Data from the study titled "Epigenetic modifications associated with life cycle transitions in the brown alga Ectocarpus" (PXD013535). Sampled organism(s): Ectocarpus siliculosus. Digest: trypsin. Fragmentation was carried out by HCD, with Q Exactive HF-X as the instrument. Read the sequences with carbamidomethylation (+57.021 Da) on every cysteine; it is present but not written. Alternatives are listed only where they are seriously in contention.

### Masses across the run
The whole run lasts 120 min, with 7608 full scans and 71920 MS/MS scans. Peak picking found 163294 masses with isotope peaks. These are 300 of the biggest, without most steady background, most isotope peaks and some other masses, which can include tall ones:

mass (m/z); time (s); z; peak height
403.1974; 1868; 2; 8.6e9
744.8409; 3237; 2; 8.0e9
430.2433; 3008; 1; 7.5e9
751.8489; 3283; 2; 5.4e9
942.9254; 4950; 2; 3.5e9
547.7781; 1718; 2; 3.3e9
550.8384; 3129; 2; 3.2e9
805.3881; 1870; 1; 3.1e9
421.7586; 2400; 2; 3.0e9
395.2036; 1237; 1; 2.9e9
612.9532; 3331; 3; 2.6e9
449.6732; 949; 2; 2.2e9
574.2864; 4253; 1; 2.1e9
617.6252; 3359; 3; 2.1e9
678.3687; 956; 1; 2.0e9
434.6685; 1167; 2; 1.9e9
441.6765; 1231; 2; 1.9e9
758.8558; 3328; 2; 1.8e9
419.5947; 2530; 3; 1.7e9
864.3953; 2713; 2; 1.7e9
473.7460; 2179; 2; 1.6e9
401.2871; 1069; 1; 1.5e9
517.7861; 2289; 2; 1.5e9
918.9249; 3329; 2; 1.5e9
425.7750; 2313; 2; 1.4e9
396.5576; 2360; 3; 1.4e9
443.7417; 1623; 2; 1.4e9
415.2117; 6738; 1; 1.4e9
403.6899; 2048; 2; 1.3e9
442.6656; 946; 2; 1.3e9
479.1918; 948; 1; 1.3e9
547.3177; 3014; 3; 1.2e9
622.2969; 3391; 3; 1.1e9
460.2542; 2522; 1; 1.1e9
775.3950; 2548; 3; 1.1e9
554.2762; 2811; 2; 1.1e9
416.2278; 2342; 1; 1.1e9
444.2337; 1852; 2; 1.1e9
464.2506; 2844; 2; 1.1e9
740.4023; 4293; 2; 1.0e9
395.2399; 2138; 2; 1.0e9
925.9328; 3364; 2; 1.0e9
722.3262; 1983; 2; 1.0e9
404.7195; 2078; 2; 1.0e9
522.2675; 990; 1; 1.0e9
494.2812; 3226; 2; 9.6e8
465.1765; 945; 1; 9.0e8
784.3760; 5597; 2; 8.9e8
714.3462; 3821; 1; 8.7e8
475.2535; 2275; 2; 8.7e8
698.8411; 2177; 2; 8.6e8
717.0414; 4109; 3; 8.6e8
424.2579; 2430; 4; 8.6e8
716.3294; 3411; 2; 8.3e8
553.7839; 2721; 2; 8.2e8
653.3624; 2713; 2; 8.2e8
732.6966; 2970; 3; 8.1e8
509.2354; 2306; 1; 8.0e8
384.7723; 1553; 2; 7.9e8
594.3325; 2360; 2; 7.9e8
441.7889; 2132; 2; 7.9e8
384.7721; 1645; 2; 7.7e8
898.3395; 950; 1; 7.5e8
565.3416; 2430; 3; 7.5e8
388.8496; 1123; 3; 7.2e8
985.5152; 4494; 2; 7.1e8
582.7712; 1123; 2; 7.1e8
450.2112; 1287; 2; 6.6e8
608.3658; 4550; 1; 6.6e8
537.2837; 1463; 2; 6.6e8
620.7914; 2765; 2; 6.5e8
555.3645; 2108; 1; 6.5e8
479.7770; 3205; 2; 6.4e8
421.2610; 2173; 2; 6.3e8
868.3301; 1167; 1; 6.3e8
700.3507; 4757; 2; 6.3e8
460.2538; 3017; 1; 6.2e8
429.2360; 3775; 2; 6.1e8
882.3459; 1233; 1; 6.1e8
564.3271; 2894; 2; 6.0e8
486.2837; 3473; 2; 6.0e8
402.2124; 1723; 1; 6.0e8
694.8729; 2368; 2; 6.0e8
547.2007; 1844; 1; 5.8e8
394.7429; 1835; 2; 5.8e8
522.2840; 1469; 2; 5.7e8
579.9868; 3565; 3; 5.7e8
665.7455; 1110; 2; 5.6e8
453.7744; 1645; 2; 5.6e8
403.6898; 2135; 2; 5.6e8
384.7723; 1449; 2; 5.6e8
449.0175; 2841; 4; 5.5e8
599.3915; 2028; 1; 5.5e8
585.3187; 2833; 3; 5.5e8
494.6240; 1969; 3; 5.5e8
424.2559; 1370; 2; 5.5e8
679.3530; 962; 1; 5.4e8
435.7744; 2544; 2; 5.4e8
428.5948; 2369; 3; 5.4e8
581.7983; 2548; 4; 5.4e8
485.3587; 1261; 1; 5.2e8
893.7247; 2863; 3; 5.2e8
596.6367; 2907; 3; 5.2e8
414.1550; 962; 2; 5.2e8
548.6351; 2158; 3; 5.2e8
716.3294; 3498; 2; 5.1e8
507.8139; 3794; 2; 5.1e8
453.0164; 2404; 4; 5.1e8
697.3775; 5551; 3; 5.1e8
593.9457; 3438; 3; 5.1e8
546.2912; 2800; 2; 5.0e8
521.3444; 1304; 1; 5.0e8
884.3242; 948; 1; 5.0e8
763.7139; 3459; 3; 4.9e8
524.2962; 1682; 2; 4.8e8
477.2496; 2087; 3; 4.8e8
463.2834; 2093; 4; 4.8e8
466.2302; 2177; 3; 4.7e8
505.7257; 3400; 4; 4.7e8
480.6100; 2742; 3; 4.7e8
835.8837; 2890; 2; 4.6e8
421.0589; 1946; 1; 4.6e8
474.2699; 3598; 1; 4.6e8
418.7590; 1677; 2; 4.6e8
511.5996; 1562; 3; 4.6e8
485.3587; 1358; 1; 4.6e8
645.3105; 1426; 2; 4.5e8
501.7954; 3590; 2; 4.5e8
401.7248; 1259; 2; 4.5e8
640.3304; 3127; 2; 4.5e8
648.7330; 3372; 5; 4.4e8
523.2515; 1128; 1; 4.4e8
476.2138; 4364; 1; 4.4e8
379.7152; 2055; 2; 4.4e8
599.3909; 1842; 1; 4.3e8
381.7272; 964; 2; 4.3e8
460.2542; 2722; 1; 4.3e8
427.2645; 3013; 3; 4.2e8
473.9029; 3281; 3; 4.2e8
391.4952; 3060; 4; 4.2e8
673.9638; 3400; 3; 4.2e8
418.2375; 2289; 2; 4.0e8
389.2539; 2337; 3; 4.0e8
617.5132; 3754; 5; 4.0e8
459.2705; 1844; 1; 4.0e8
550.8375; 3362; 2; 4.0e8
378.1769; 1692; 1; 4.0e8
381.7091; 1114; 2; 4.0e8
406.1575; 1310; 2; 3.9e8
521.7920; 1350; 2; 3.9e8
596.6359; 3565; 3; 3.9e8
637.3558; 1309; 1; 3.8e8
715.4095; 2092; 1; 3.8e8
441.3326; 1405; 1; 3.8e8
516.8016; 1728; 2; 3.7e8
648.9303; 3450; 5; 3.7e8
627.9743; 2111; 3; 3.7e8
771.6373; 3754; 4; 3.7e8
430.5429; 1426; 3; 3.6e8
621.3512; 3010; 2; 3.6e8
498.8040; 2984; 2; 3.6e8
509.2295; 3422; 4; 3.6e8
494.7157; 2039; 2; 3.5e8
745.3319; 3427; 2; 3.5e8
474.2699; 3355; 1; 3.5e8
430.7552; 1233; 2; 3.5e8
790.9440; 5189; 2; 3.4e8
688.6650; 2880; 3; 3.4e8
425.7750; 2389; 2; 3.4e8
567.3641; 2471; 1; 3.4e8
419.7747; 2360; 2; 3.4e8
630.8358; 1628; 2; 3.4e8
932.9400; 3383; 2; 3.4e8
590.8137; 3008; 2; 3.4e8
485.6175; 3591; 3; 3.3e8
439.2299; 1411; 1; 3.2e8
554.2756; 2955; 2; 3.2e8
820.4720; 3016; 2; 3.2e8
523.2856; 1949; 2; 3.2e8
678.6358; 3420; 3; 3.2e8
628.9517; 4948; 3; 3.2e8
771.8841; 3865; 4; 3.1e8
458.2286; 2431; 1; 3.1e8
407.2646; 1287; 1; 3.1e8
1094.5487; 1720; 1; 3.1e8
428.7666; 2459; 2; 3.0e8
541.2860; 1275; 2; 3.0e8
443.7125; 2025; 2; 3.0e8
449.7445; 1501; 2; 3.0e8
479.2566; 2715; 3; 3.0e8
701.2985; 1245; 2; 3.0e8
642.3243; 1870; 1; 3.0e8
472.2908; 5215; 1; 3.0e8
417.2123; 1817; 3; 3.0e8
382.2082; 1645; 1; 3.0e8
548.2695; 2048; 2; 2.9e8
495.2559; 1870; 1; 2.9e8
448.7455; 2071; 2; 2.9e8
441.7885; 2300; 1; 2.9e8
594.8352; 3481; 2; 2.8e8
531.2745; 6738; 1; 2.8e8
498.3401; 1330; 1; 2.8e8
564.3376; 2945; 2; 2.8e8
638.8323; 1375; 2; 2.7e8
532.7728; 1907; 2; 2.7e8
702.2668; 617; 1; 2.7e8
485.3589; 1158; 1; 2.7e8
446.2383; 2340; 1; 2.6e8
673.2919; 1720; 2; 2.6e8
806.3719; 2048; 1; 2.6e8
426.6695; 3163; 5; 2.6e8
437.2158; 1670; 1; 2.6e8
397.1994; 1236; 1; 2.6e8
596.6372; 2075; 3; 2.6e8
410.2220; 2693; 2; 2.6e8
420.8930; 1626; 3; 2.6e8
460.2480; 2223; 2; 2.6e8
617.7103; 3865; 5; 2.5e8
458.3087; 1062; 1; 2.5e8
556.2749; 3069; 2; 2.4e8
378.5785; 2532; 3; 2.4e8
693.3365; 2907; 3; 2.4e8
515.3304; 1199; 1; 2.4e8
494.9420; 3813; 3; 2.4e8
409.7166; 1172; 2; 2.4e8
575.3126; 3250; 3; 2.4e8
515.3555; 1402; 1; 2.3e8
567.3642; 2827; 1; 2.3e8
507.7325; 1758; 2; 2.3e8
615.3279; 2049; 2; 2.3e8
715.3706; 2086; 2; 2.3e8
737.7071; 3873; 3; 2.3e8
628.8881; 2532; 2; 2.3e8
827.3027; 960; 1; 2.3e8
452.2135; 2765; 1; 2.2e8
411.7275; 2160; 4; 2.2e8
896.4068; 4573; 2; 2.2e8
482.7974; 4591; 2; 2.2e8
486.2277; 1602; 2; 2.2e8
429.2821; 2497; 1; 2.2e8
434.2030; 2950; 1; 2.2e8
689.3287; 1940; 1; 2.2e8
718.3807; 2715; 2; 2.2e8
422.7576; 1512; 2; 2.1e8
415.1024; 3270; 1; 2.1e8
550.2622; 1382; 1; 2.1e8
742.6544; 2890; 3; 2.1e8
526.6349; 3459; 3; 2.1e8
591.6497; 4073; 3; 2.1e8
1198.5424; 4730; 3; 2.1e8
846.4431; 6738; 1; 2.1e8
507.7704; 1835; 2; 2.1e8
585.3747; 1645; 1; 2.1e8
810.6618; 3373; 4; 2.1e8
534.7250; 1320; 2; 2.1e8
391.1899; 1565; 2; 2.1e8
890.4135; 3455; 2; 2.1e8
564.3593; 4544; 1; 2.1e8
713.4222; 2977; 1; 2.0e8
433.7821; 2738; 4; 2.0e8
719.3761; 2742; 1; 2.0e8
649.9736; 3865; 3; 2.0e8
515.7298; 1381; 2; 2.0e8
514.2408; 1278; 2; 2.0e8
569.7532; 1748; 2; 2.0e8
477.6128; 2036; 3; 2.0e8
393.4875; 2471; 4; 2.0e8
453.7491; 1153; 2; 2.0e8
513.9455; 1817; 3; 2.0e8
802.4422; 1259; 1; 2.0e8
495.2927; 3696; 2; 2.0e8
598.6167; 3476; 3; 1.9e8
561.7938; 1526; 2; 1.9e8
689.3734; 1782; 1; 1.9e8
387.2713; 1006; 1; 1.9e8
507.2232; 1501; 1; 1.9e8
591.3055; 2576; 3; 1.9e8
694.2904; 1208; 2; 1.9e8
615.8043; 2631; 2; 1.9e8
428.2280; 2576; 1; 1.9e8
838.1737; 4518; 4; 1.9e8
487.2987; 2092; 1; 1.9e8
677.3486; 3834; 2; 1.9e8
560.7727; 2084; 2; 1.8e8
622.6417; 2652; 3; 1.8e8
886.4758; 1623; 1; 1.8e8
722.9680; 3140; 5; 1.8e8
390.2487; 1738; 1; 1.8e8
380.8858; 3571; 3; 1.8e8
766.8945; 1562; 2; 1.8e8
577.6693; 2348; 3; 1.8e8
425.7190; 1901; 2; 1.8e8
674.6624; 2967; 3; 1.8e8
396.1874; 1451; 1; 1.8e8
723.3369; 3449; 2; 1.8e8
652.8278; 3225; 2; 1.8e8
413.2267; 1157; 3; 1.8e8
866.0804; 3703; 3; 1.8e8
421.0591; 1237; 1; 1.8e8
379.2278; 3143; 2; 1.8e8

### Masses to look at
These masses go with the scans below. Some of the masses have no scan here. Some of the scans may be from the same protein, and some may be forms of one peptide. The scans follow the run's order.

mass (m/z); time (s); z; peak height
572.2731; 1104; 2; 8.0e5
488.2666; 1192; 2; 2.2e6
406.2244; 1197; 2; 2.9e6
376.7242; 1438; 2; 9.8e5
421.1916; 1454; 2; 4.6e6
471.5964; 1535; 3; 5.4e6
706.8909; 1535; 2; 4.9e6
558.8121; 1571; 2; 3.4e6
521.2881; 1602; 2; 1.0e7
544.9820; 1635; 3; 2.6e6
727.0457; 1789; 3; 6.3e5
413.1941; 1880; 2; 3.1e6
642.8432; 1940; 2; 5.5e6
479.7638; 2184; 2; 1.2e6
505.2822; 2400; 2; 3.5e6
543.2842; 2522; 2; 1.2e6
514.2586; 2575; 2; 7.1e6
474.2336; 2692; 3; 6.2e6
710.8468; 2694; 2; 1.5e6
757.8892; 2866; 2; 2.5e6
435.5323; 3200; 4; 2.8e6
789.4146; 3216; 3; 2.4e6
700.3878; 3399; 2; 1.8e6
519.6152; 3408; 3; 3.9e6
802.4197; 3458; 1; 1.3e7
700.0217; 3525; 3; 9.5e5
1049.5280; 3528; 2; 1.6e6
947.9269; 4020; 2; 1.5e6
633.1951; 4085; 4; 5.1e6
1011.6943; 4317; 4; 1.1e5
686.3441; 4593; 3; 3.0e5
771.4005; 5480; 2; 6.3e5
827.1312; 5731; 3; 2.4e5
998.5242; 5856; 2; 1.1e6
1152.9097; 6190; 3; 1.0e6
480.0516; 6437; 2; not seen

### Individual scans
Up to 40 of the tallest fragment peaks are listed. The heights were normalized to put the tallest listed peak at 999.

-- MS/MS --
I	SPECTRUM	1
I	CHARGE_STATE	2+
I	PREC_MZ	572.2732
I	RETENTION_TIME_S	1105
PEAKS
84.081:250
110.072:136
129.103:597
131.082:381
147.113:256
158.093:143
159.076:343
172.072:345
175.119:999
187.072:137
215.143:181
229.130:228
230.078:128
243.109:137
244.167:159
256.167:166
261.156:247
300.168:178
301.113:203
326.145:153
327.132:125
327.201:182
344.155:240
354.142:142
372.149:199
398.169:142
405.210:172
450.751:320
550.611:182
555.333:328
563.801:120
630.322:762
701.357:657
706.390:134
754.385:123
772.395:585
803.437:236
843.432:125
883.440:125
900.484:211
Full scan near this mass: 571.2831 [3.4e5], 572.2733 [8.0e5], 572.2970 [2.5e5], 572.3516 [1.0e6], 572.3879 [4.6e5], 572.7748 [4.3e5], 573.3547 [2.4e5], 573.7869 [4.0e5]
Sequence: AN[Deamidated]GGAAAGPAGGGSK
Estimated confidence: very high, 98%
Assigned peaks: K-NH3 immonium 84.08, y(1)-H2O 129.10, y(1) 147.11, a(2) 159.08, internal-GGG 172.07, b(2) 187.07, internal-N[Deamidated]GG 230.08, internal-AGGG 243.11, b(4) 301.11, a(5) 344.16, b(5)-H2O 354.14, b(5) 372.15, y(5) 405.21, y(8) 630.32, y(9) 701.36, y(10)-H2O 754.39, y(10) 772.40, y(11) 843.43

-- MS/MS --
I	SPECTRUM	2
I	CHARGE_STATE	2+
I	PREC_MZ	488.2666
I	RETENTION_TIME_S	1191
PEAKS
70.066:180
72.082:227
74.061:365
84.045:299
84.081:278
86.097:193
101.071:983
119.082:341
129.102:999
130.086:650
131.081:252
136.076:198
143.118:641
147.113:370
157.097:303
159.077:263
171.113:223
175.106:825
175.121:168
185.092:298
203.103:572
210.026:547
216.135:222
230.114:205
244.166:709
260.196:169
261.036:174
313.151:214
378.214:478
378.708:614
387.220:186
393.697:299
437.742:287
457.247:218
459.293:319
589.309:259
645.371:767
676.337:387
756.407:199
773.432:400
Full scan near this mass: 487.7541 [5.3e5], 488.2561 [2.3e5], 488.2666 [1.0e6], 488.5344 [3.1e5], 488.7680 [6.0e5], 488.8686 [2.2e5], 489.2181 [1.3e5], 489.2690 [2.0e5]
Sequence: TTQWSKPK
Estimated confidence: very high, 99%
Assigned peaks: P immonium 70.07, a(1) 74.06, Q-NH3 immonium 84.05, K-NH3 immonium 84.08, Q immonium 101.07, y(1)-H2O 129.10, y(1)-NH3 130.09, y(1) 147.11, a(2) 175.11, b(2)-H2O 185.09, b(2) 203.10, internal-SK 216.14, internal-TQ 230.11, y(2) 244.17, b(3)-H2O 313.15, y(6)-H2O 2+ 378.21, y(6)-NH3 2+ 378.71, y(6) 2+ 387.22, y(7) 2+ 437.74, y(4) 459.29, y(5) 645.37, y(6)-NH3 756.41, y(6) 773.43

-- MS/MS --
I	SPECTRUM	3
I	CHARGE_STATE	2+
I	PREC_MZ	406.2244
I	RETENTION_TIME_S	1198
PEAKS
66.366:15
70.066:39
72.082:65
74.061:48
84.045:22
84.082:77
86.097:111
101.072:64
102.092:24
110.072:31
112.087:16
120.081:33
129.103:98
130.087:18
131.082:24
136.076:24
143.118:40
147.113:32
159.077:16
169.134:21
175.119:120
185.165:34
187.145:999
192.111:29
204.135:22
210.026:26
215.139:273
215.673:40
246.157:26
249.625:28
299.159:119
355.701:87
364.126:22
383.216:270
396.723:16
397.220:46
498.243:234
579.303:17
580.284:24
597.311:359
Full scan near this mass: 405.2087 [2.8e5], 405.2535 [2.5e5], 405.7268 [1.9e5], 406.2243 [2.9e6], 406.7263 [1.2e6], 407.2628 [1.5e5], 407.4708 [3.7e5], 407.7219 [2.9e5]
Sequence: TLVDHAR
Estimated confidence: very high, 99%
Assigned peaks: V immonium 72.08, a(1) 74.06, L/I immonium 86.10, H immonium 110.07, R-NH3 immonium 112.09, y(1) 175.12, a(2) 187.15, b(2) 215.14, y(2) 246.16, y(4) 2+ 249.63, y(5) 2+ 299.16, y(6) 2+ 355.70, y(3) 383.22, p-H2O 2+ 397.22, y(4) 498.24, y(5)-H2O 579.30, y(5)-NH3 580.28, y(5) 597.31

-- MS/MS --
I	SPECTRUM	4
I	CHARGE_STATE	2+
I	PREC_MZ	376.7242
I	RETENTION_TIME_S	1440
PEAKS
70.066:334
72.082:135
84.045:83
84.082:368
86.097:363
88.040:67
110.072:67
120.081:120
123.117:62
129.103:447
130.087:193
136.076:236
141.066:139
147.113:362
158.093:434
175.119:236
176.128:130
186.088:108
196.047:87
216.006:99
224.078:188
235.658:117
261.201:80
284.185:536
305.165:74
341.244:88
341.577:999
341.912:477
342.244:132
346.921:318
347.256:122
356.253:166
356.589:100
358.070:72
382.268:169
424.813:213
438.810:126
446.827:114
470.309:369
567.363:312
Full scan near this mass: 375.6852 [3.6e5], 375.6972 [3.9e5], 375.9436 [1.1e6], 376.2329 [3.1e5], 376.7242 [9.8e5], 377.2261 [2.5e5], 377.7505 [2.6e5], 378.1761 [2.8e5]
Sequence: NAPPVVR
Estimated confidence: moderate, 80%
Could also be: none of these [very low, 20%]
Assigned peaks: P immonium 70.07, V immonium 72.08, a(2) 158.09, y(1) 175.12, b(2) 186.09, y(4) 2+ 235.66, y(5) 2+ 284.19, y(4) 470.31, y(5) 567.36

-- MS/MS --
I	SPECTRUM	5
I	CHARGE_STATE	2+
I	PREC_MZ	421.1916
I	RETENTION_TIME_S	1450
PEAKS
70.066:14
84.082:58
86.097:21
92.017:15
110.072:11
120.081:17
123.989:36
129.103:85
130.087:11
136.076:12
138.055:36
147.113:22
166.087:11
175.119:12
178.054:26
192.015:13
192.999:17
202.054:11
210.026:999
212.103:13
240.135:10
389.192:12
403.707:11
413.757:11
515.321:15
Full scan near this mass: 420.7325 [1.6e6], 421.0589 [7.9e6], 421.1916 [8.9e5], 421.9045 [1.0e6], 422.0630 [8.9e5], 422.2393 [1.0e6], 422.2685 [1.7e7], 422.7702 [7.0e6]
Sequence: AM[Oxidation]EAEKF
Estimated confidence: low, 60%
Could also be: none of these [low, 40%]
Assigned peaks: K-NH3 immonium 84.08, F immonium 120.08, y(1) 166.09, p-CH4SO 2+ 389.19

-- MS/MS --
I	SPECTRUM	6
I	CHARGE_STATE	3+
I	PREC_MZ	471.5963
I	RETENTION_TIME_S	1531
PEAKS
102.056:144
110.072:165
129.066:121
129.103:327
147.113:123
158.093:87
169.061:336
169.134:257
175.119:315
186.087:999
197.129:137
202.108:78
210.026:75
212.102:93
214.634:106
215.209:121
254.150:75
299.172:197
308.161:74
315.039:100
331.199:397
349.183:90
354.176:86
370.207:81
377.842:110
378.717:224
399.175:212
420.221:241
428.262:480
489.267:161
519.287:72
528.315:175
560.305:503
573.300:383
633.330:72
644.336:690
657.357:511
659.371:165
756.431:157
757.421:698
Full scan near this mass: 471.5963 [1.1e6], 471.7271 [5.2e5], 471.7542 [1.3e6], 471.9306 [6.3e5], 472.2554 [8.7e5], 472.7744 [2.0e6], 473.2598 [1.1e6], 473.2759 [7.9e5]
Sequence: KGVATAEPVASAPSK
Estimated confidence: very high, 99%
Assigned peaks: E immonium 102.06, y(1)-H2O 129.10, y(1) 147.11, y(3) 331.20, y(8)-NH3 2+ 370.21, y(8) 2+ 378.72, y(5) 489.27, b(6) 528.32, y(6) 560.31, b(7) 657.36, y(7) 659.37, y(8) 756.43

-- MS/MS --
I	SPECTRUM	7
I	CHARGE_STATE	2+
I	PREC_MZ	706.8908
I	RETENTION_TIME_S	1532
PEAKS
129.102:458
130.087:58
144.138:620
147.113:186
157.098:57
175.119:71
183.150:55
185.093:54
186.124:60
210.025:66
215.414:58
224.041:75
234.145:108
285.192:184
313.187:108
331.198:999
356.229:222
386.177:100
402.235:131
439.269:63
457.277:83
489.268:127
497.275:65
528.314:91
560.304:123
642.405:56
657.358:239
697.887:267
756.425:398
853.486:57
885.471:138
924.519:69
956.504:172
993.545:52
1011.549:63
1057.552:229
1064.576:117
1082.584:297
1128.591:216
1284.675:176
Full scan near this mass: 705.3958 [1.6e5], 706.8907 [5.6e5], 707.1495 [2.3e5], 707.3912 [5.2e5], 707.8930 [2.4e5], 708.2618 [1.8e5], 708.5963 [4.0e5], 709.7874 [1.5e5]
Same neutral mass as scan 6, at another charge and at about the same time. The peaks in common include that scan's b(6), b(7), y(1), y(3), y(5), y(6) and y(8).
Sequence: KGVATAEPVASAPSK
Estimated confidence: very high, 99%
Assigned peaks: y(1)-H2O 129.10, y(1)-NH3 130.09, y(1) 147.11, internal-GV 157.10, internal-PS 185.09, b(2) 186.12, y(2) 234.15, b(3) 285.19, y(3)-H2O 313.19, y(3) 331.20, b(4) 356.23, y(4) 402.24, b(5)-H2O 439.27, b(5) 457.28, y(5) 489.27, b(11)-H2O 2+ 497.28, b(6) 528.31, y(6) 560.30, b(7) 657.36, p-H2O 2+ 697.89, y(8) 756.43, b(9) 853.49, y(9) 885.47, b(10) 924.52, y(10) 956.50, b(11)-H2O 993.55, b(11) 1011.55, y(11) 1057.55, b(12)-H2O 1064.58, b(12) 1082.58, y(12) 1128.59, y(14) 1284.68

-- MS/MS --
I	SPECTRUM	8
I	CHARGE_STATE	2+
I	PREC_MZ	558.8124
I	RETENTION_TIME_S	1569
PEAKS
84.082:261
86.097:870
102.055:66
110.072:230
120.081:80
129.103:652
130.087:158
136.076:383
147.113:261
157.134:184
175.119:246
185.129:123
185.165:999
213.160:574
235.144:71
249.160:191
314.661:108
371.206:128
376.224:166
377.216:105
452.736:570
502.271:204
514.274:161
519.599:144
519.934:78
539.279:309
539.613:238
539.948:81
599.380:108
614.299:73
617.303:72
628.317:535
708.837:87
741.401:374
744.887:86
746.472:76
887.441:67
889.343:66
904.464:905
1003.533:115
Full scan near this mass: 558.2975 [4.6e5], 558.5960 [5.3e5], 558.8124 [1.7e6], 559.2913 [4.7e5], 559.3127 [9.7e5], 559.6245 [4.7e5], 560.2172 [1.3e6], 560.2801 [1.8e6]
Sequence: IVYINHTTR
Estimated confidence: very high, 99%
Assigned peaks: L/I immonium 86.10, H immonium 110.07, Y immonium 136.08, y(1) 175.12, a(2) 185.17, b(2) 213.16, y(5) 2+ 314.66, y(6) 2+ 371.21, b(3) 376.22, y(3) 377.22, y(7) 2+ 452.74, y(8) 2+ 502.27, y(4) 514.27, y(5) 628.32, y(6) 741.40, y(7)-NH3 887.44, y(7) 904.46, y(8) 1003.53

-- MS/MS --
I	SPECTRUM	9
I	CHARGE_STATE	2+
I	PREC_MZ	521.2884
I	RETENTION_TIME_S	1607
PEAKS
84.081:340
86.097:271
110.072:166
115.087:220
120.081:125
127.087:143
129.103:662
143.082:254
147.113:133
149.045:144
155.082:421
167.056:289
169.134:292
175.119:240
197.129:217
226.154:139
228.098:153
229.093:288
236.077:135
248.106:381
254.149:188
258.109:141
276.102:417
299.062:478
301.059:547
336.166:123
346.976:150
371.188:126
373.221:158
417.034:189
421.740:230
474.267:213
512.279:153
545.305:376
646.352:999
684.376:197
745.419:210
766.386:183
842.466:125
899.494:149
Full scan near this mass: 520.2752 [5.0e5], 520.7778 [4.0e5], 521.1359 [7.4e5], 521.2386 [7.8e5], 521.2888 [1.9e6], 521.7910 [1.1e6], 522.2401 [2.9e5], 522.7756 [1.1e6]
Sequence: AAGPVTATPTR
Estimated confidence: very high, 99%
Assigned peaks: a(2) 115.09, b(2) 143.08, y(1) 175.12, internal-GPV 254.15, y(3) 373.22, y(8) 2+ 421.74, y(4) 474.27, p-H2O 2+ 512.28, y(5) 545.31, y(6) 646.35, y(7) 745.42, y(8) 842.47, y(9) 899.49

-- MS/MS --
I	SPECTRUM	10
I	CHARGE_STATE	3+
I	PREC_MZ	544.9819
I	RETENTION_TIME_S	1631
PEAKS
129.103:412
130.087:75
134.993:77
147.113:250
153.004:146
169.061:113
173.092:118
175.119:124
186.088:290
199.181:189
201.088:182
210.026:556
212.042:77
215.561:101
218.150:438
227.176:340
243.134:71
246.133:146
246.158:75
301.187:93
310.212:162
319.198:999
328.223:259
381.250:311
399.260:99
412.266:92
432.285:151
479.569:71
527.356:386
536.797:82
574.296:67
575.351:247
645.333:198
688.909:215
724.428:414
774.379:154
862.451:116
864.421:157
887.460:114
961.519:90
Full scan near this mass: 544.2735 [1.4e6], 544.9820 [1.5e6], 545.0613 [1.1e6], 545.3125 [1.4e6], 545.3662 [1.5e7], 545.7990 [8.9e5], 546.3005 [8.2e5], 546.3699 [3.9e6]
Sequence: GQAGGLPQKPRPLSAR
Estimated confidence: high, 90%
Assigned peaks: b(2)-NH3 169.06, y(1) 175.12, b(2) 186.09, y(2) 246.16, b(11)-H2O 2+ 536.80, y(10) 2+ 575.35, y(13) 2+ 688.91, y(14) 2+ 724.43
Apparently also in the isolation window: AELEAQAAER/2 at m/z 544.27, with b(2) 201.09, y(5) 574.30, y(6) 645.33, y(7) 774.38, y(8) 887.46

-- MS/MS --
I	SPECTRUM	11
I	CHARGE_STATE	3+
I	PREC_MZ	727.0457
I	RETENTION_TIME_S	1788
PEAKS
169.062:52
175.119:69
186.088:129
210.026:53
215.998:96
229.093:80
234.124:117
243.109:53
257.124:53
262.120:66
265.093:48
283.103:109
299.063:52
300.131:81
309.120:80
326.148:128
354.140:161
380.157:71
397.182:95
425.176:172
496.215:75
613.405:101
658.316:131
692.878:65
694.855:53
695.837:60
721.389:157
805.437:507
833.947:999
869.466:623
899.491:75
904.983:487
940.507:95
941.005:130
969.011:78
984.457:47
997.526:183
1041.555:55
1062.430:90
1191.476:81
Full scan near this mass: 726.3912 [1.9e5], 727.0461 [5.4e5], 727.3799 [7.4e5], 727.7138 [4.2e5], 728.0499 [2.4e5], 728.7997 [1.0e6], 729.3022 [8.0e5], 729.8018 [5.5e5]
Sequence: ANGGAAAGPAGGGSK[Methyl]AAGPVTATPTR
Estimated confidence: high, 90%
Assigned peaks: b(2)-NH3 169.06, y(1) 175.12, b(2) 186.09, internal-NGG 229.09, b(3) 243.11, internal-GGAA 257.12, b(4)-NH3 283.10, b(4) 300.13, b(5)-NH3 354.14, b(6)-NH3 425.18, b(7)-NH3 496.22, y(15) 2+ 692.88, y(16) 2+ 721.39, y(18) 2+ 805.44, y(19) 2+ 833.95, y(20) 2+ 869.47, y(9) 899.49, y(21) 2+ 904.98, y(22) 2+ 940.51, y(22) 2+ isotope 941.01, y(23) 2+ 969.01, y(24) 2+ 997.53

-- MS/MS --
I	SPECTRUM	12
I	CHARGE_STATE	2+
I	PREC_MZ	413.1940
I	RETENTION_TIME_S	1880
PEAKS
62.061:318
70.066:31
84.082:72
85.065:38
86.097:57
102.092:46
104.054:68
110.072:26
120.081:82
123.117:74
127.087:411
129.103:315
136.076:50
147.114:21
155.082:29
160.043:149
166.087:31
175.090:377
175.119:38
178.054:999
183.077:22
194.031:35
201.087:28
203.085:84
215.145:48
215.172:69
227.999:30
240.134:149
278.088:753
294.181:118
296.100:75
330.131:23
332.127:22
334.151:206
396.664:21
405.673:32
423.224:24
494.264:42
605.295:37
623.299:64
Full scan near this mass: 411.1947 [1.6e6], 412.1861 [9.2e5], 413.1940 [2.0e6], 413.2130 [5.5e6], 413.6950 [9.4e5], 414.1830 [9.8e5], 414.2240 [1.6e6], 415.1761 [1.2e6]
Sequence: AMEAEKF
Estimated confidence: very high, 99%
Assigned peaks: K-NH3 immonium 84.08, M immonium 104.05, F immonium 120.08, y(1) 166.09, a(2) 175.09, b(2) 203.09, y(2) 294.18, b(3) 332.13, y(3) 423.22, y(4) 494.26, y(5)-H2O 605.30, y(5) 623.30

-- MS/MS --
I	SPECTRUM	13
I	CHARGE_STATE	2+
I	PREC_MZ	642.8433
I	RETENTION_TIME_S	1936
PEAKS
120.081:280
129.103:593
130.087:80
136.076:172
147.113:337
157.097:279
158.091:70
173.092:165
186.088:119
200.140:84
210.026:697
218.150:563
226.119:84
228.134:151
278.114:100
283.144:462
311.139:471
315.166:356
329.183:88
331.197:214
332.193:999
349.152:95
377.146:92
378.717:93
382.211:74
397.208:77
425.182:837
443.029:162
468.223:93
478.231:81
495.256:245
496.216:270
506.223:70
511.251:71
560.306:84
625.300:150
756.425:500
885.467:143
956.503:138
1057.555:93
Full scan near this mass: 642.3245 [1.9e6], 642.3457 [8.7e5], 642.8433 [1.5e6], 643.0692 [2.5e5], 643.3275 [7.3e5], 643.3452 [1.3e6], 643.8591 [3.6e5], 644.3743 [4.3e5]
Compared with scan 7, the neutral mass is about 128.10 Da lighter. Recurring here: scan 7's y(1), y(3), y(6), y(8), y(9), y(10) and y(11). Shifted by that mass: scan 7's b(3) to 157.10 (b(2) here), b(4) to 228.13 (b(3) here), b(5) to 329.18 (b(4) here).
Sequence: GVATAEPVASAPSK
Estimated confidence: very high, 99%
Assigned peaks: a(2) 129.10, y(1)-NH3 130.09, y(1) 147.11, b(2) 157.10, a(3) 200.14, b(3) 228.13, b(4) 329.18, y(3) 331.20, y(8) 2+ 378.72, b(5)-H2O 382.21, internal-AEPV 397.21, b(6)-H2O 511.25, y(6) 560.31, y(8) 756.43, y(9) 885.47, y(10) 956.50, y(11) 1057.56

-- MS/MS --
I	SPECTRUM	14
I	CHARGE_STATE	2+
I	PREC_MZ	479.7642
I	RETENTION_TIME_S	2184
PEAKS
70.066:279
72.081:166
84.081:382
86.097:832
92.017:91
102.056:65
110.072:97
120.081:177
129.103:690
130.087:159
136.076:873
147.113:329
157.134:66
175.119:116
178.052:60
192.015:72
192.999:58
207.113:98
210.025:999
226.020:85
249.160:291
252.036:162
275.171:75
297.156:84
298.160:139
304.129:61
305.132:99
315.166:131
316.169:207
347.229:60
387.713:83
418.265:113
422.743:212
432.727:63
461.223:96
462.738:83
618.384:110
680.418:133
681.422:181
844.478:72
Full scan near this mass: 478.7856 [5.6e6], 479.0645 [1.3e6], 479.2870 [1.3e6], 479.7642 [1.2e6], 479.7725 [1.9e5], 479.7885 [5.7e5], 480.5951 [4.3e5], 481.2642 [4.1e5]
Sequence: NPESLASIK
Estimated confidence: very high, 99%
Assigned peaks: P immonium 70.07, K-NH3 immonium 84.08, L/I immonium 86.10, E immonium 102.06, y(1)-H2O 129.10, y(1)-NH3 130.09, y(1) 147.11, y(3) 347.23, y(4) 418.27, y(8) 2+ 422.74, y(6) 618.38, y(8) 844.48

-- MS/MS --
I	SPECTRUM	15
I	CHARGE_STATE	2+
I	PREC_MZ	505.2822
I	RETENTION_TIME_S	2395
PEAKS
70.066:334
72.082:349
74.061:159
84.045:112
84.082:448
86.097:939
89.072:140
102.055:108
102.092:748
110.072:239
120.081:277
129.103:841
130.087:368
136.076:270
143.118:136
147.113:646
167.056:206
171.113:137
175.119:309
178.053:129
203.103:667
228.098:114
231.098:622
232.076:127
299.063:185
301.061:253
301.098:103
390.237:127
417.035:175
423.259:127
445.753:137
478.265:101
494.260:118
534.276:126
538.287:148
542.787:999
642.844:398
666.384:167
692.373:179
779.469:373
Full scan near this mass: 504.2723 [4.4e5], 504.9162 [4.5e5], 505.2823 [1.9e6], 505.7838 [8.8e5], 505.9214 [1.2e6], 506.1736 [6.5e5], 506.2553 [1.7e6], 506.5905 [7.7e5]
Sequence: TELKDYLK
Estimated confidence: very high, 99%
Assigned peaks: a(1) 74.06, E-H2O immonium 84.05, K-NH3 immonium 84.08, L/I immonium 86.10, E immonium 102.06, y(1)-H2O 129.10, y(1)-NH3 130.09, Y immonium 136.08, y(1) 147.11, a(2) 203.10, b(2) 231.10, y(6) 2+ 390.24, y(3) 423.26, y(7)-H2O 2+ 445.75, y(4) 538.29, y(5) 666.38, y(6) 779.47

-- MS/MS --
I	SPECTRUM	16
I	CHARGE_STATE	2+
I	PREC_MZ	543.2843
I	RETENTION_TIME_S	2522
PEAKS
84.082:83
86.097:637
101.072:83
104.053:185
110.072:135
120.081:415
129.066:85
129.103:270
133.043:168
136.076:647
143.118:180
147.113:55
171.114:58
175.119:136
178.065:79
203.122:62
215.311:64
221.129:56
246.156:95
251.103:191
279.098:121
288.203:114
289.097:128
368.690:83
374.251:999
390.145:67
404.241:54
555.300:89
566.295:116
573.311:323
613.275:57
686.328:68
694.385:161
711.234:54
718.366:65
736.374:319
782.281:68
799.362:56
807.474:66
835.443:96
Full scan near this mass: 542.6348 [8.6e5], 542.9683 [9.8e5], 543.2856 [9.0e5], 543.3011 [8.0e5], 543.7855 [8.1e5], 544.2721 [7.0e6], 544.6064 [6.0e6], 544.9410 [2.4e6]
Sequence: DYLKEYVR
Estimated confidence: high, 95%
Assigned peaks: K-NH3 immonium 84.08, L/I immonium 86.10, Y immonium 136.08, y(1) 175.12, a(2) 251.10, b(2) 279.10, y(6) 2+ 404.24, y(4) 566.30, y(5) 694.39, y(6) 807.47

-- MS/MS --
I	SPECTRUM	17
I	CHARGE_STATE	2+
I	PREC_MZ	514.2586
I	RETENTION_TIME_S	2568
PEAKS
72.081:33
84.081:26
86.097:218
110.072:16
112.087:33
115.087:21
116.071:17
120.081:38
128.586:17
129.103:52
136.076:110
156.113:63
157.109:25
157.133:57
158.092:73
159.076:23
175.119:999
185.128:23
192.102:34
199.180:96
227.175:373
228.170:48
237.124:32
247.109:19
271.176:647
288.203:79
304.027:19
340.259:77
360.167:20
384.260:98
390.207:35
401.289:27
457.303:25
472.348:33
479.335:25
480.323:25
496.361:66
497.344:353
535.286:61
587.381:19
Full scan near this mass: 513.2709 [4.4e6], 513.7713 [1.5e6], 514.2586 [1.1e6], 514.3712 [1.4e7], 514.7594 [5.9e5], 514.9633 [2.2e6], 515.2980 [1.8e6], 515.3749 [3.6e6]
Sequence: YTEVPFGSK
Estimated confidence: low, 60%
Could also be: none of these [low, 40%]
Assigned peaks: V immonium 72.08, K-NH3 immonium 84.08, F immonium 120.08, y(1)-H2O 129.10, Y immonium 136.08, a(2) 237.12, b(2)-H2O 247.11, y(5) 535.29

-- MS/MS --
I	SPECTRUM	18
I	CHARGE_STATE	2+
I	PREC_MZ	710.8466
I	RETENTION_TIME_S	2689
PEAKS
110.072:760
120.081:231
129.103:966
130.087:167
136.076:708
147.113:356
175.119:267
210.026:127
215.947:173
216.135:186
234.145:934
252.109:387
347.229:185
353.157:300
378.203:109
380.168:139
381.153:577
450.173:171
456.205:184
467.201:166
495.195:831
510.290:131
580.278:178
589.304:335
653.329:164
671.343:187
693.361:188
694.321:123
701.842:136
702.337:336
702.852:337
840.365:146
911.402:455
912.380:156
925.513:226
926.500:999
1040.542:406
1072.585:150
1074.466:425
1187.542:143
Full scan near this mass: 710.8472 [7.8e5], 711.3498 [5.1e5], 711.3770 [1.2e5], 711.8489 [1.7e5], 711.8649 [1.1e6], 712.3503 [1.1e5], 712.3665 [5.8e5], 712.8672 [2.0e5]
Sequence: DGAHNPTFAYISK
Estimated confidence: very high, 99%
Assigned peaks: H immonium 110.07, F immonium 120.08, y(1)-H2O 129.10, y(1)-NH3 130.09, Y immonium 136.08, y(1) 147.11, y(2)-H2O 216.14, y(2) 234.15, internal-HN 252.11, y(3) 347.23, a(4) 353.16, internal-GAHN 380.17, b(4) 381.15, b(9) 2+ 456.21, a(5) 467.20, b(5) 495.20, y(4) 510.29, internal-PTFAY 580.28, y(10) 2+ 589.30, y(12) 2+ 653.33, internal-PTFAYI 693.36, p-H2O 2+ 701.84, p-NH3 2+ 702.34, b(8) 840.37, b(9) 911.40, y(8) 926.50, y(9) 1040.54, b(10) 1074.47, b(11) 1187.54

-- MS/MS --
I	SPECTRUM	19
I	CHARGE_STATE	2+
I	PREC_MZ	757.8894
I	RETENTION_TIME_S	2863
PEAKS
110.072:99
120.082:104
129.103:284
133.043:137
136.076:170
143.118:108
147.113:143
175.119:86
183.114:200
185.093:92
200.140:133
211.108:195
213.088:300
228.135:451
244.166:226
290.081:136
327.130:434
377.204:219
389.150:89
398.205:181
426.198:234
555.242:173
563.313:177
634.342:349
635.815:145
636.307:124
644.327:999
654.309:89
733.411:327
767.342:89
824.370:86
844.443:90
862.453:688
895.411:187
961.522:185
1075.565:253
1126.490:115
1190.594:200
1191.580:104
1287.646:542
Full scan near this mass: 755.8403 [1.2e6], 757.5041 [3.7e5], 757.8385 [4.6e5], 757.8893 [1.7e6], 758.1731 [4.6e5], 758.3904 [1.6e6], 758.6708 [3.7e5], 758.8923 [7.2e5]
Sequence: INPDNVEVASVTEK
Estimated confidence: very high, 99%
Assigned peaks: y(1)-H2O 129.10, y(1) 147.11, internal-PD-CO 185.09, a(2) 200.14, b(2)-NH3 211.11, internal-PD 213.09, b(2) 228.14, internal-NPD 327.13, y(3) 377.20, internal-PDNV 426.20, internal-PDNVE 555.24, y(6) 634.34, y(12)-NH3 2+ 635.82, y(12) 2+ 644.33, internal-PDNVEV 654.31, y(7) 733.41, y(8)-H2O 844.44, y(8) 862.45, y(9) 961.52, y(10) 1075.57, y(11) 1190.59, y(12) 1287.65

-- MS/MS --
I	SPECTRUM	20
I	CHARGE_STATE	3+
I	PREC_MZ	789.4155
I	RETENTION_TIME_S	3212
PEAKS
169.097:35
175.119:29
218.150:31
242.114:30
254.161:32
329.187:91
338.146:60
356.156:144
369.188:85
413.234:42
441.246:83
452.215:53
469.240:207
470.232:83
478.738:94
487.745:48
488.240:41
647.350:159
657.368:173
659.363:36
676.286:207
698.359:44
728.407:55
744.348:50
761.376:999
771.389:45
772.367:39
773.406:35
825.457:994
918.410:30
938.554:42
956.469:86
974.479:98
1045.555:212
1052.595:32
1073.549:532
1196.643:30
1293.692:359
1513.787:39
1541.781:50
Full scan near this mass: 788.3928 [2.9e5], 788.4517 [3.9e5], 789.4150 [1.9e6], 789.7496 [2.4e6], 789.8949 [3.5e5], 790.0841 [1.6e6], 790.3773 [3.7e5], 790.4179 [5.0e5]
Sequence: LRGANFNNSVPGSNLPAPAGVASR
Estimated confidence: high, 90%
Assigned peaks: internal-PA 169.10, y(1) 175.12, internal-PGS 242.11, y(7) 2+ 329.19, internal-PGSN 356.16, y(9) 2+ 413.23, internal-PGSNL 469.24, b(9)-H2O 2+ 478.74, b(9) 2+ 487.75, y(14) 2+ 647.35, y(7) 657.37, b(6) 659.36, y(8) 728.41, b(15) 2+ 771.39, b(7) 773.41, y(9) 825.46, y(10) 938.55, b(9)-H2O 956.47, b(9) 974.48, a(10) 1045.56, y(11) 1052.60, b(10) 1073.55, y(13) 1196.64, y(14) 1293.69, a(15) 1513.79, b(15) 1541.78

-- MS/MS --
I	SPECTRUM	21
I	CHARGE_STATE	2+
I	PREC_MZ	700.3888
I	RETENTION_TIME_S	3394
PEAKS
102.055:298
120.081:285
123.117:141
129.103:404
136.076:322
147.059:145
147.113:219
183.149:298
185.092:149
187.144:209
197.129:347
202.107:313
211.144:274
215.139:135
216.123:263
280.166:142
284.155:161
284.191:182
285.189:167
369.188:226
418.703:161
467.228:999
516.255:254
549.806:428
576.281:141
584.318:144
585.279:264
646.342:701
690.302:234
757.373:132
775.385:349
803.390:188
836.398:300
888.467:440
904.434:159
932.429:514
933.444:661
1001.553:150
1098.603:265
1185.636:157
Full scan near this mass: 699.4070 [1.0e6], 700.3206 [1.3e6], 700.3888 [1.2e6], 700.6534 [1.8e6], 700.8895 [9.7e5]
Sequence: LTSPLLEPSSVEK
Estimated confidence: very high, 99%
Assigned peaks: E immonium 102.06, y(1)-H2O 129.10, y(1) 147.11, a(2) 187.14, b(2)-H2O 197.13, b(2) 215.14, y(10) 2+ 549.81, y(11)-H2O 2+ 584.32, y(6) 646.34, y(7)-H2O 757.37, y(7) 775.39, y(8) 888.47, y(9) 1001.55, y(10) 1098.60, y(11) 1185.64

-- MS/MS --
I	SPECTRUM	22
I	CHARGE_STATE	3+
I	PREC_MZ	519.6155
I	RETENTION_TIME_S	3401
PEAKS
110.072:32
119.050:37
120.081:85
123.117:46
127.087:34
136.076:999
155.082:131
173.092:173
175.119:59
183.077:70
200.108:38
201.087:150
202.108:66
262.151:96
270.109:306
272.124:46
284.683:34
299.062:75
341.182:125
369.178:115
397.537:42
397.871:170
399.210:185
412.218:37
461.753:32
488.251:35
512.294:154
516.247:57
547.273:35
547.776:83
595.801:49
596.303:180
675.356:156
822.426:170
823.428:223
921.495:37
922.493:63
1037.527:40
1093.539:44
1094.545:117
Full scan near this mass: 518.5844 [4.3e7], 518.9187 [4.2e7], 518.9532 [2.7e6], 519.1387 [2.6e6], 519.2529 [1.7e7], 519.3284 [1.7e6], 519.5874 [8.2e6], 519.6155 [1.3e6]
Sequence: TELKDYLKEYVR
Estimated confidence: low, 60%
Could also be: none of these [low, 40%]
Assigned peaks: Y immonium 136.08, y(1) 175.12

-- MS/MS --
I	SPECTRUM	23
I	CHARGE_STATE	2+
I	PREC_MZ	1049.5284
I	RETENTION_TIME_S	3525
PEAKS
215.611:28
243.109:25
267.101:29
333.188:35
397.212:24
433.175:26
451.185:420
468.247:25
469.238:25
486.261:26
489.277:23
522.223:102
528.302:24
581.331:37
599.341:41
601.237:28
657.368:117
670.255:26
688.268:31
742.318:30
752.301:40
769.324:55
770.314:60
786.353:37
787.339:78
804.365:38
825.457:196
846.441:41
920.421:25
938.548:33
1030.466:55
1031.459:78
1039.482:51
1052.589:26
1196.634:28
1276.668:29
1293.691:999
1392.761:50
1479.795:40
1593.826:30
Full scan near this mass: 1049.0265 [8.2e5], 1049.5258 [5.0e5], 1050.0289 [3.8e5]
Sequence: GANFNNSVPGSNLPAPAGVASR via the M+1 peak
Estimated confidence: very high, 99%
Assigned peaks: b(3) 243.11, y(3) 333.19, internal-PGSNL 469.24, y(5) 489.28, b(6)-NH3 601.24, y(7) 657.37, b(7)-NH3 688.27, b(8)-H2O 786.35, b(8)-NH3 787.34, b(8) 804.37, y(9) 825.46, y(10) 938.55, y(11) 1052.59, y(13) 1196.63, y(14)-NH3 1276.67, y(14) 1293.69, y(15) 1392.76, y(16) 1479.80, y(17) 1593.83

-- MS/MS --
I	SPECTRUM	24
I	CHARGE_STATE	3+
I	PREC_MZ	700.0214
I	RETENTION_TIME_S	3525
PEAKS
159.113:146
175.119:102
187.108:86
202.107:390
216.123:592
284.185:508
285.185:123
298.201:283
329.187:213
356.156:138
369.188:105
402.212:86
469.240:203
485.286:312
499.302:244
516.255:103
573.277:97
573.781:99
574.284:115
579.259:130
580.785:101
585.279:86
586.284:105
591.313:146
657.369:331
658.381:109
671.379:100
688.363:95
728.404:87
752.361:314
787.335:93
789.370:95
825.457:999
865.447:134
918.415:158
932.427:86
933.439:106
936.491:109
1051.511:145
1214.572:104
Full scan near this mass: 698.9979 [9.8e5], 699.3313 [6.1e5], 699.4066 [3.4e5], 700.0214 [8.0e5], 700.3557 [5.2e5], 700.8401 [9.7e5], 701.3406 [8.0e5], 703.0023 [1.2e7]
Sequence: GANFNNSVPGSNLPAPAGVASR via the M+1 peak
Estimated confidence: low, 60%
Could also be: none of these [low, 40%]
Assigned peaks: y(1) 175.12, y(7) 2+ 329.19, internal-PGSN 356.16, internal-PGSNL 469.24, y(7) 657.37, y(15)-NH3 2+ 688.36, y(8) 728.40, b(8)-NH3 787.34, y(9) 825.46

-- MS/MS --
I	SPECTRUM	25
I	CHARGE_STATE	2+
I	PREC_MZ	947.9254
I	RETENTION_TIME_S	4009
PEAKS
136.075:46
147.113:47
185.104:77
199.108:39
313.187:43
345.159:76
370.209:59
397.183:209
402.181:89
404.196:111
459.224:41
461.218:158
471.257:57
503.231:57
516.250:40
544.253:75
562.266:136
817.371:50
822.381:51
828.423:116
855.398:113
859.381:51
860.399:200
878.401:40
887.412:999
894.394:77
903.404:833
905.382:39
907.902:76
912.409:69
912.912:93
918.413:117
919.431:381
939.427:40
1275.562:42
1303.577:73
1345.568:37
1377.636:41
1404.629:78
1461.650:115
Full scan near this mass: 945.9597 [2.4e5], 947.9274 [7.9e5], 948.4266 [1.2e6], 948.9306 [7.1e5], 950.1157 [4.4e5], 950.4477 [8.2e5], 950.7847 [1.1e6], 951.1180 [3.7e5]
Sequence: unidentified

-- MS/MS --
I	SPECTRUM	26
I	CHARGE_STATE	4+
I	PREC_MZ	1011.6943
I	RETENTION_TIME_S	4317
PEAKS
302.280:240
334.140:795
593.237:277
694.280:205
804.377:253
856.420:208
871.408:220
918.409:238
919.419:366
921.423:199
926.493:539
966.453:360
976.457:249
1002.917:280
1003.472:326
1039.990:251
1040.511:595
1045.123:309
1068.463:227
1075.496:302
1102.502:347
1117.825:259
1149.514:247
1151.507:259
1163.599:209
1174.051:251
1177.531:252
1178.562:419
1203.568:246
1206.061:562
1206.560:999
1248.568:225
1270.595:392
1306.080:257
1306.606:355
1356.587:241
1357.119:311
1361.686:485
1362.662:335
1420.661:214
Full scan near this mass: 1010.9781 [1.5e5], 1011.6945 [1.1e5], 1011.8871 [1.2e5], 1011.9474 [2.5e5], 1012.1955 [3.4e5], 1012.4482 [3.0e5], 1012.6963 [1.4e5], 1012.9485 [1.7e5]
Sequence: FADMQTFAGESM[Oxidation]TAEGGM[Oxidation]AFGYYKDGAHNPTFAYISK
Estimated confidence: high, 90%
Assigned peaks: b(3) 334.14, b(5) 593.24, b(6) 694.28, y(22) 3+ 804.38, y(15) 2+ 856.42, y(8) 926.49, y(17) 2+ 966.45, y(18) 2+ 1039.99, y(30) 3+ 1068.46, y(19) 2+ 1075.50, y(22)-CH4SO 2+ 1174.05, y(21) 2+ 1177.53, y(22) 2+ 1206.06, y(22) 2+ isotope 1206.56, y(23) 2+ 1270.60, y(24) 2+ 1306.08, y(25) 2+ 1356.59, y(13) 1420.66

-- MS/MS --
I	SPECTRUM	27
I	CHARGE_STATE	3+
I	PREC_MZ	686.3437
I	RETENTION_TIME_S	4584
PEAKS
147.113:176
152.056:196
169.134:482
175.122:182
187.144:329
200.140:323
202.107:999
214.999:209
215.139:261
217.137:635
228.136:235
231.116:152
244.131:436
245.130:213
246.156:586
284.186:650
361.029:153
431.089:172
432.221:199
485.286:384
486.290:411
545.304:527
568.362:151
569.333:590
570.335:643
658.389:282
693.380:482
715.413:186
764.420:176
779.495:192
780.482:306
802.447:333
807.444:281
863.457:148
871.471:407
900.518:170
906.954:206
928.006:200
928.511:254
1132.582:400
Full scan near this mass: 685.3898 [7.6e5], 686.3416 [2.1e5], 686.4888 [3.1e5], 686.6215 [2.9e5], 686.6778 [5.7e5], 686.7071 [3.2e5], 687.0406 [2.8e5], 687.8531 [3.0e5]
Sequence: IMEVDSHIGAAMSGLIADAR
Estimated confidence: high, 90%
Assigned peaks: y(1) 175.12, a(2) 217.14, b(2) 245.13, y(2) 246.16, y(4) 432.22, y(5) 545.30, y(6) 658.39, y(7) 715.41, y(8) 802.45, y(18) 2+ 906.95, y(12) 1132.58

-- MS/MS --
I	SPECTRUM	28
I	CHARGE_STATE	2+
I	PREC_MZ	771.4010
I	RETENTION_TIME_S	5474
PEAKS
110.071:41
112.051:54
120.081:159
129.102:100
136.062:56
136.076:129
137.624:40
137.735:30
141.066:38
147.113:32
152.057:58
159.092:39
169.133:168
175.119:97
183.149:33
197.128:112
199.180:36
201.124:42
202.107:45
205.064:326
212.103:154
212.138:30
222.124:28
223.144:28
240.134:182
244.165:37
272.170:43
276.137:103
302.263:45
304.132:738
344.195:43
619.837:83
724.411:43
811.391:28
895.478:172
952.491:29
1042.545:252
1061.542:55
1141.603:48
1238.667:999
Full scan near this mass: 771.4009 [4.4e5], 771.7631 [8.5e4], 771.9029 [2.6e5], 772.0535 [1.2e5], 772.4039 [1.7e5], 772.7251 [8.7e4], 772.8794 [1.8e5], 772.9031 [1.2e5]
Sequence: M[Oxidation]GVPVFGNFAAFIR
Estimated confidence: very high, 99%
Assigned peaks: F immonium 120.08, b(2)-CH4SO 141.07, internal-VP-CO 169.13, y(1) 175.12, internal-VP 197.13, b(2) 205.06, b(3)-CH4SO 240.13, a(3) 276.14, b(3) 304.13, internal-PVF 344.20, y(11) 2+ 619.84, y(6) 724.41, y(8) 895.48, y(9) 1042.55, y(11) 1238.67

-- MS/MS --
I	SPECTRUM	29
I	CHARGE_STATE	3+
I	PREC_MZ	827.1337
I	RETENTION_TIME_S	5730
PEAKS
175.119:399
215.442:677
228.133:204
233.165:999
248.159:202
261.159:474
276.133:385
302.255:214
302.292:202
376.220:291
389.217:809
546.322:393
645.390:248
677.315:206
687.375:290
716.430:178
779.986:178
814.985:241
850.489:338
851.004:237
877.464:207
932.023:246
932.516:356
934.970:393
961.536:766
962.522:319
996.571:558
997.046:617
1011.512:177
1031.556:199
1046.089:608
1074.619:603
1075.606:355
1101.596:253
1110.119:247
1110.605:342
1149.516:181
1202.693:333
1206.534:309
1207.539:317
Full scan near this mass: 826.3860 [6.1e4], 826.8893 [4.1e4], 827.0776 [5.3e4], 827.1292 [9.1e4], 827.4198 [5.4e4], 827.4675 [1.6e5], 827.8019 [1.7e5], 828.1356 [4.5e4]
Sequence: LFQVEYAIEAIKLGSTAVGIQTK
Estimated confidence: very high, 99%
Assigned peaks: internal-QV 228.13, a(2) 233.17, y(2) 248.16, b(2) 261.16, internal-FQ 276.13, y(3) 376.22, b(3) 389.22, y(5) 546.32, y(6) 645.39, y(7) 716.43, y(16) 2+ 814.99, y(17) 2+ 850.49, y(18) 2+ 932.02, y(10) 961.54, y(19) 2+ 996.57, y(20) 2+ 1046.09, y(11) 1074.62, y(21)-NH3 2+ 1101.60, y(21) 2+ 1110.12, y(12) 1202.69

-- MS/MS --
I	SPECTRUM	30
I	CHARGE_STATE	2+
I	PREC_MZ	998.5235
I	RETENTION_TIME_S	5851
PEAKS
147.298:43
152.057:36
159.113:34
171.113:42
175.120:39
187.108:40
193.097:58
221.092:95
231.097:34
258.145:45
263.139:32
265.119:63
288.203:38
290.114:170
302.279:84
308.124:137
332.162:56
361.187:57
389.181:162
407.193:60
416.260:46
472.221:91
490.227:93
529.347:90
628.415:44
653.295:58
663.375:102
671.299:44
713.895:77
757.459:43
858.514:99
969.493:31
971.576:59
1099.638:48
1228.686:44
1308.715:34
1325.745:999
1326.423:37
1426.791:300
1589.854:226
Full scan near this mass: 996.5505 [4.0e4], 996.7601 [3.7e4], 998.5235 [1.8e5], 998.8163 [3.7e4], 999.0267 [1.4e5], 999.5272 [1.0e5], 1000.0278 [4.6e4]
Sequence: GYSVYTPEQLTEVLQRL
Estimated confidence: very high, 99%
Assigned peaks: internal-SV-CO 159.11, internal-SV 187.11, a(2) 193.10, b(2) 221.09, internal-TE 231.10, internal-VY 263.14, internal-YT 265.12, y(2) 288.20, b(3)-H2O 290.11, b(3) 308.12, b(4)-H2O 389.18, b(4) 407.19, y(3) 416.26, y(4) 529.35, y(5) 628.42, b(6)-H2O 653.30, y(11) 2+ 663.38, b(6) 671.30, y(12) 2+ 713.90, y(6) 757.46, y(7) 858.51, y(8) 971.58, y(9) 1099.64, y(10) 1228.69, y(11)-NH3 1308.72, y(11) 1325.75, y(12) 1426.79, y(13) 1589.85

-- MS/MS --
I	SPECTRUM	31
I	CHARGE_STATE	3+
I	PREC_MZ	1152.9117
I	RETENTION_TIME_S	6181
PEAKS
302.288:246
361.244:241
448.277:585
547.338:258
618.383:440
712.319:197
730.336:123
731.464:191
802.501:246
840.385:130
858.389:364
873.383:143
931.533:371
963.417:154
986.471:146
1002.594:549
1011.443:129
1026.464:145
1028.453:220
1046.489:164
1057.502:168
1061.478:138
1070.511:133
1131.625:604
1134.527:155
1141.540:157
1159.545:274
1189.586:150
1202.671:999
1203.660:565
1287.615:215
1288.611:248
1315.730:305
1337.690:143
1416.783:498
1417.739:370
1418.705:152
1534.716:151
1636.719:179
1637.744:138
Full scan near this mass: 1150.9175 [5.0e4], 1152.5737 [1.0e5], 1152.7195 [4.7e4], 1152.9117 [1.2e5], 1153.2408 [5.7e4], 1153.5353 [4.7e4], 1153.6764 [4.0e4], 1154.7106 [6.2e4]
Sequence: AIGSGSEGAQSTLQEGYSDSLTLAEAEALAVSTLK via the M+2 peak
Estimated confidence: very high, 99%
Assigned peaks: y(3) 361.24, y(4) 448.28, y(5) 547.34, y(6) 618.38, b(9)-H2O 712.32, b(9) 730.34, y(7) 731.46, y(8) 802.50, b(10)-H2O 840.39, b(10) 858.39, y(9) 931.53, y(10) 1002.59, b(12)-H2O 1028.45, b(12) 1046.49, y(11) 1131.63, b(13)-H2O 1141.54, b(13) 1159.55, y(12) 1202.67, b(14) 1287.62, b(14) isotope 1288.61, y(13) 1315.73, y(14) 1416.78, y(28)-NH3 2+ 1418.71, b(17) 1636.72

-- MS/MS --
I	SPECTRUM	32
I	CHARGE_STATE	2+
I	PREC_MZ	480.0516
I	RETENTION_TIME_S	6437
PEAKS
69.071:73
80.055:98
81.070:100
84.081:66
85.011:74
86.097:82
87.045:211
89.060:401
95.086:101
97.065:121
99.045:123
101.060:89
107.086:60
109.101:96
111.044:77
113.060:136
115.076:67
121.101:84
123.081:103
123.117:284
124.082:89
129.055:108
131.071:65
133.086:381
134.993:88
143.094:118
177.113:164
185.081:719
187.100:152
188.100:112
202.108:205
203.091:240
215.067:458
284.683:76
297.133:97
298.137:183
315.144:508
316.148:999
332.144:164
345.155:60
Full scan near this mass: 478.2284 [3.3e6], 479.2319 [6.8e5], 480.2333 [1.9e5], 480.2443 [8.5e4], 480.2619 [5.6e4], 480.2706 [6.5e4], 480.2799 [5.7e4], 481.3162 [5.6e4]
Sequence: unknown

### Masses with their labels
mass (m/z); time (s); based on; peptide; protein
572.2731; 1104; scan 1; AN[Deamidated]GGAAAGPAGGGSK; Ubiquitin-protein ligase (D7G818)
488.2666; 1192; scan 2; TTQWSKPK; Ubiquitin-protein ligase (D7G818)
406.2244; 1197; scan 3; TLVDHAR; Proteasome subunit alpha type (D7G614)
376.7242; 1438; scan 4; NAPPVVR (uncertain); CYP51C1, if the peptide is right
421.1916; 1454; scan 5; AM[Oxidation]EAEKF (uncertain); TCTP domain-containing protein (D7FJI8), if the peptide is right
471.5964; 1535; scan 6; KGVATAEPVASAPSK; Ubiquitin-protein ligase (D7G818)
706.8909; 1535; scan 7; KGVATAEPVASAPSK; Ubiquitin-protein ligase (D7G818)
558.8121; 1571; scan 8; IVYINHTTR; Ubiquitin-protein ligase (D7G818)
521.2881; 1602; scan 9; AAGPVTATPTR; Ubiquitin-protein ligase (D7G818)
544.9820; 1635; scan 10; GQAGGLPQKPRPLSAR; Ubiquitin-protein ligase (D7G818)
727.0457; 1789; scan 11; ANGGAAAGPAGGGSK[Methyl]AAGPVTATPTR; Ubiquitin-protein ligase (D7G818)
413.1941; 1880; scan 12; AMEAEKF; TCTP domain-containing protein (D7FJI8)
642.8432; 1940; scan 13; GVATAEPVASAPSK; Ubiquitin-protein ligase (D7G818)
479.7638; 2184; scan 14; NPESLASIK; Ubiquitin-protein ligase (D7G818)
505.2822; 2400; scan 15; TELKDYLK; TCTP domain-containing protein (D7FJI8)
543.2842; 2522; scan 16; DYLKEYVR; TCTP domain-containing protein (D7FJI8)
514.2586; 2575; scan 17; YTEVPFGSK (uncertain); TCTP domain-containing protein (D7FJI8), if the peptide is right
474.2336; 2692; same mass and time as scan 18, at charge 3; DGAHNPTFAYISK; TCTP domain-containing protein (D7FJI8)
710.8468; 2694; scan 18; DGAHNPTFAYISK; TCTP domain-containing protein (D7FJI8)
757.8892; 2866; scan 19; INPDNVEVASVTEK; Proteasome subunit alpha type (D7G614)
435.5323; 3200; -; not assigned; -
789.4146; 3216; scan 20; LRGANFNNSVPGSNLPAPAGVASR; Ubiquitin-protein ligase (D7G818)
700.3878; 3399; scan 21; LTSPLLEPSSVEK; Proteasome subunit alpha type (D7G614)
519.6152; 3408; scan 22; TELKDYLKEYVR (uncertain); TCTP domain-containing protein (D7FJI8), if the peptide is right
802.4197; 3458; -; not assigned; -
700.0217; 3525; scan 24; GANFNNSVPGSNLPAPAGVASR via the M+1 peak (uncertain); Ubiquitin-protein ligase (D7G818), if the peptide is right
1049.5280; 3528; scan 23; GANFNNSVPGSNLPAPAGVASR via the M+1 peak; Ubiquitin-protein ligase (D7G818)
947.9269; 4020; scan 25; not assigned; -
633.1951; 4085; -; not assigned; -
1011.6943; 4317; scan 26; FADMQTFAGESM[Oxidation]TAEGGM[Oxidation]AFGYYKDGAHNPTFAYISK; TCTP domain-containing protein (D7FJI8)
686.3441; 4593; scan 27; IMEVDSHIGAAMSGLIADAR; Proteasome subunit alpha type (D7G614)
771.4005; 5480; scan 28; M[Oxidation]GVPVFGNFAAFIR; CYP51C1
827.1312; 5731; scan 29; LFQVEYAIEAIKLGSTAVGIQTK; Proteasome subunit alpha type (D7G614)
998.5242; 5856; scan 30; GYSVYTPEQLTEVLQRL; Proteasome subunit alpha type (D7G614)
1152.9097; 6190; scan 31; AIGSGSEGAQSTLQEGYSDSLTLAEAEALAVSTLK via the M+2 peak; Proteasome subunit alpha type (D7G614)
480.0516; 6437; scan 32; not assigned; -

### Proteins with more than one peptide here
- Scans 1, 2, 6, 7, 8, 9, 10, 11, 13, 14, 20 and 23: 11 peptides of Ubiquitin-protein ligase (Esi_0086_0094, D7G818). These scans cover residues 81-97, 102-116, 127-176, 215-230 and 331-339 of its 1413 residues. Scan 24 may belong here too.
- Scans 3, 19, 21, 27, 29, 30 and 31: 7 peptides of Proteasome subunit alpha type (Esi_0071_0020, D7G614). These scans cover residues 21-43, 54-93, 168-202 and 209-239 of its 239 residues.
- Scans 12, 15, 16, 18 and 26: 5 peptides of TCTP domain-containing protein (Esi_0134_0028, D7FJI8). These scans cover residues 89-100 and 134-177 of its 177 residues. Scans 5, 17 and 22 may belong here too.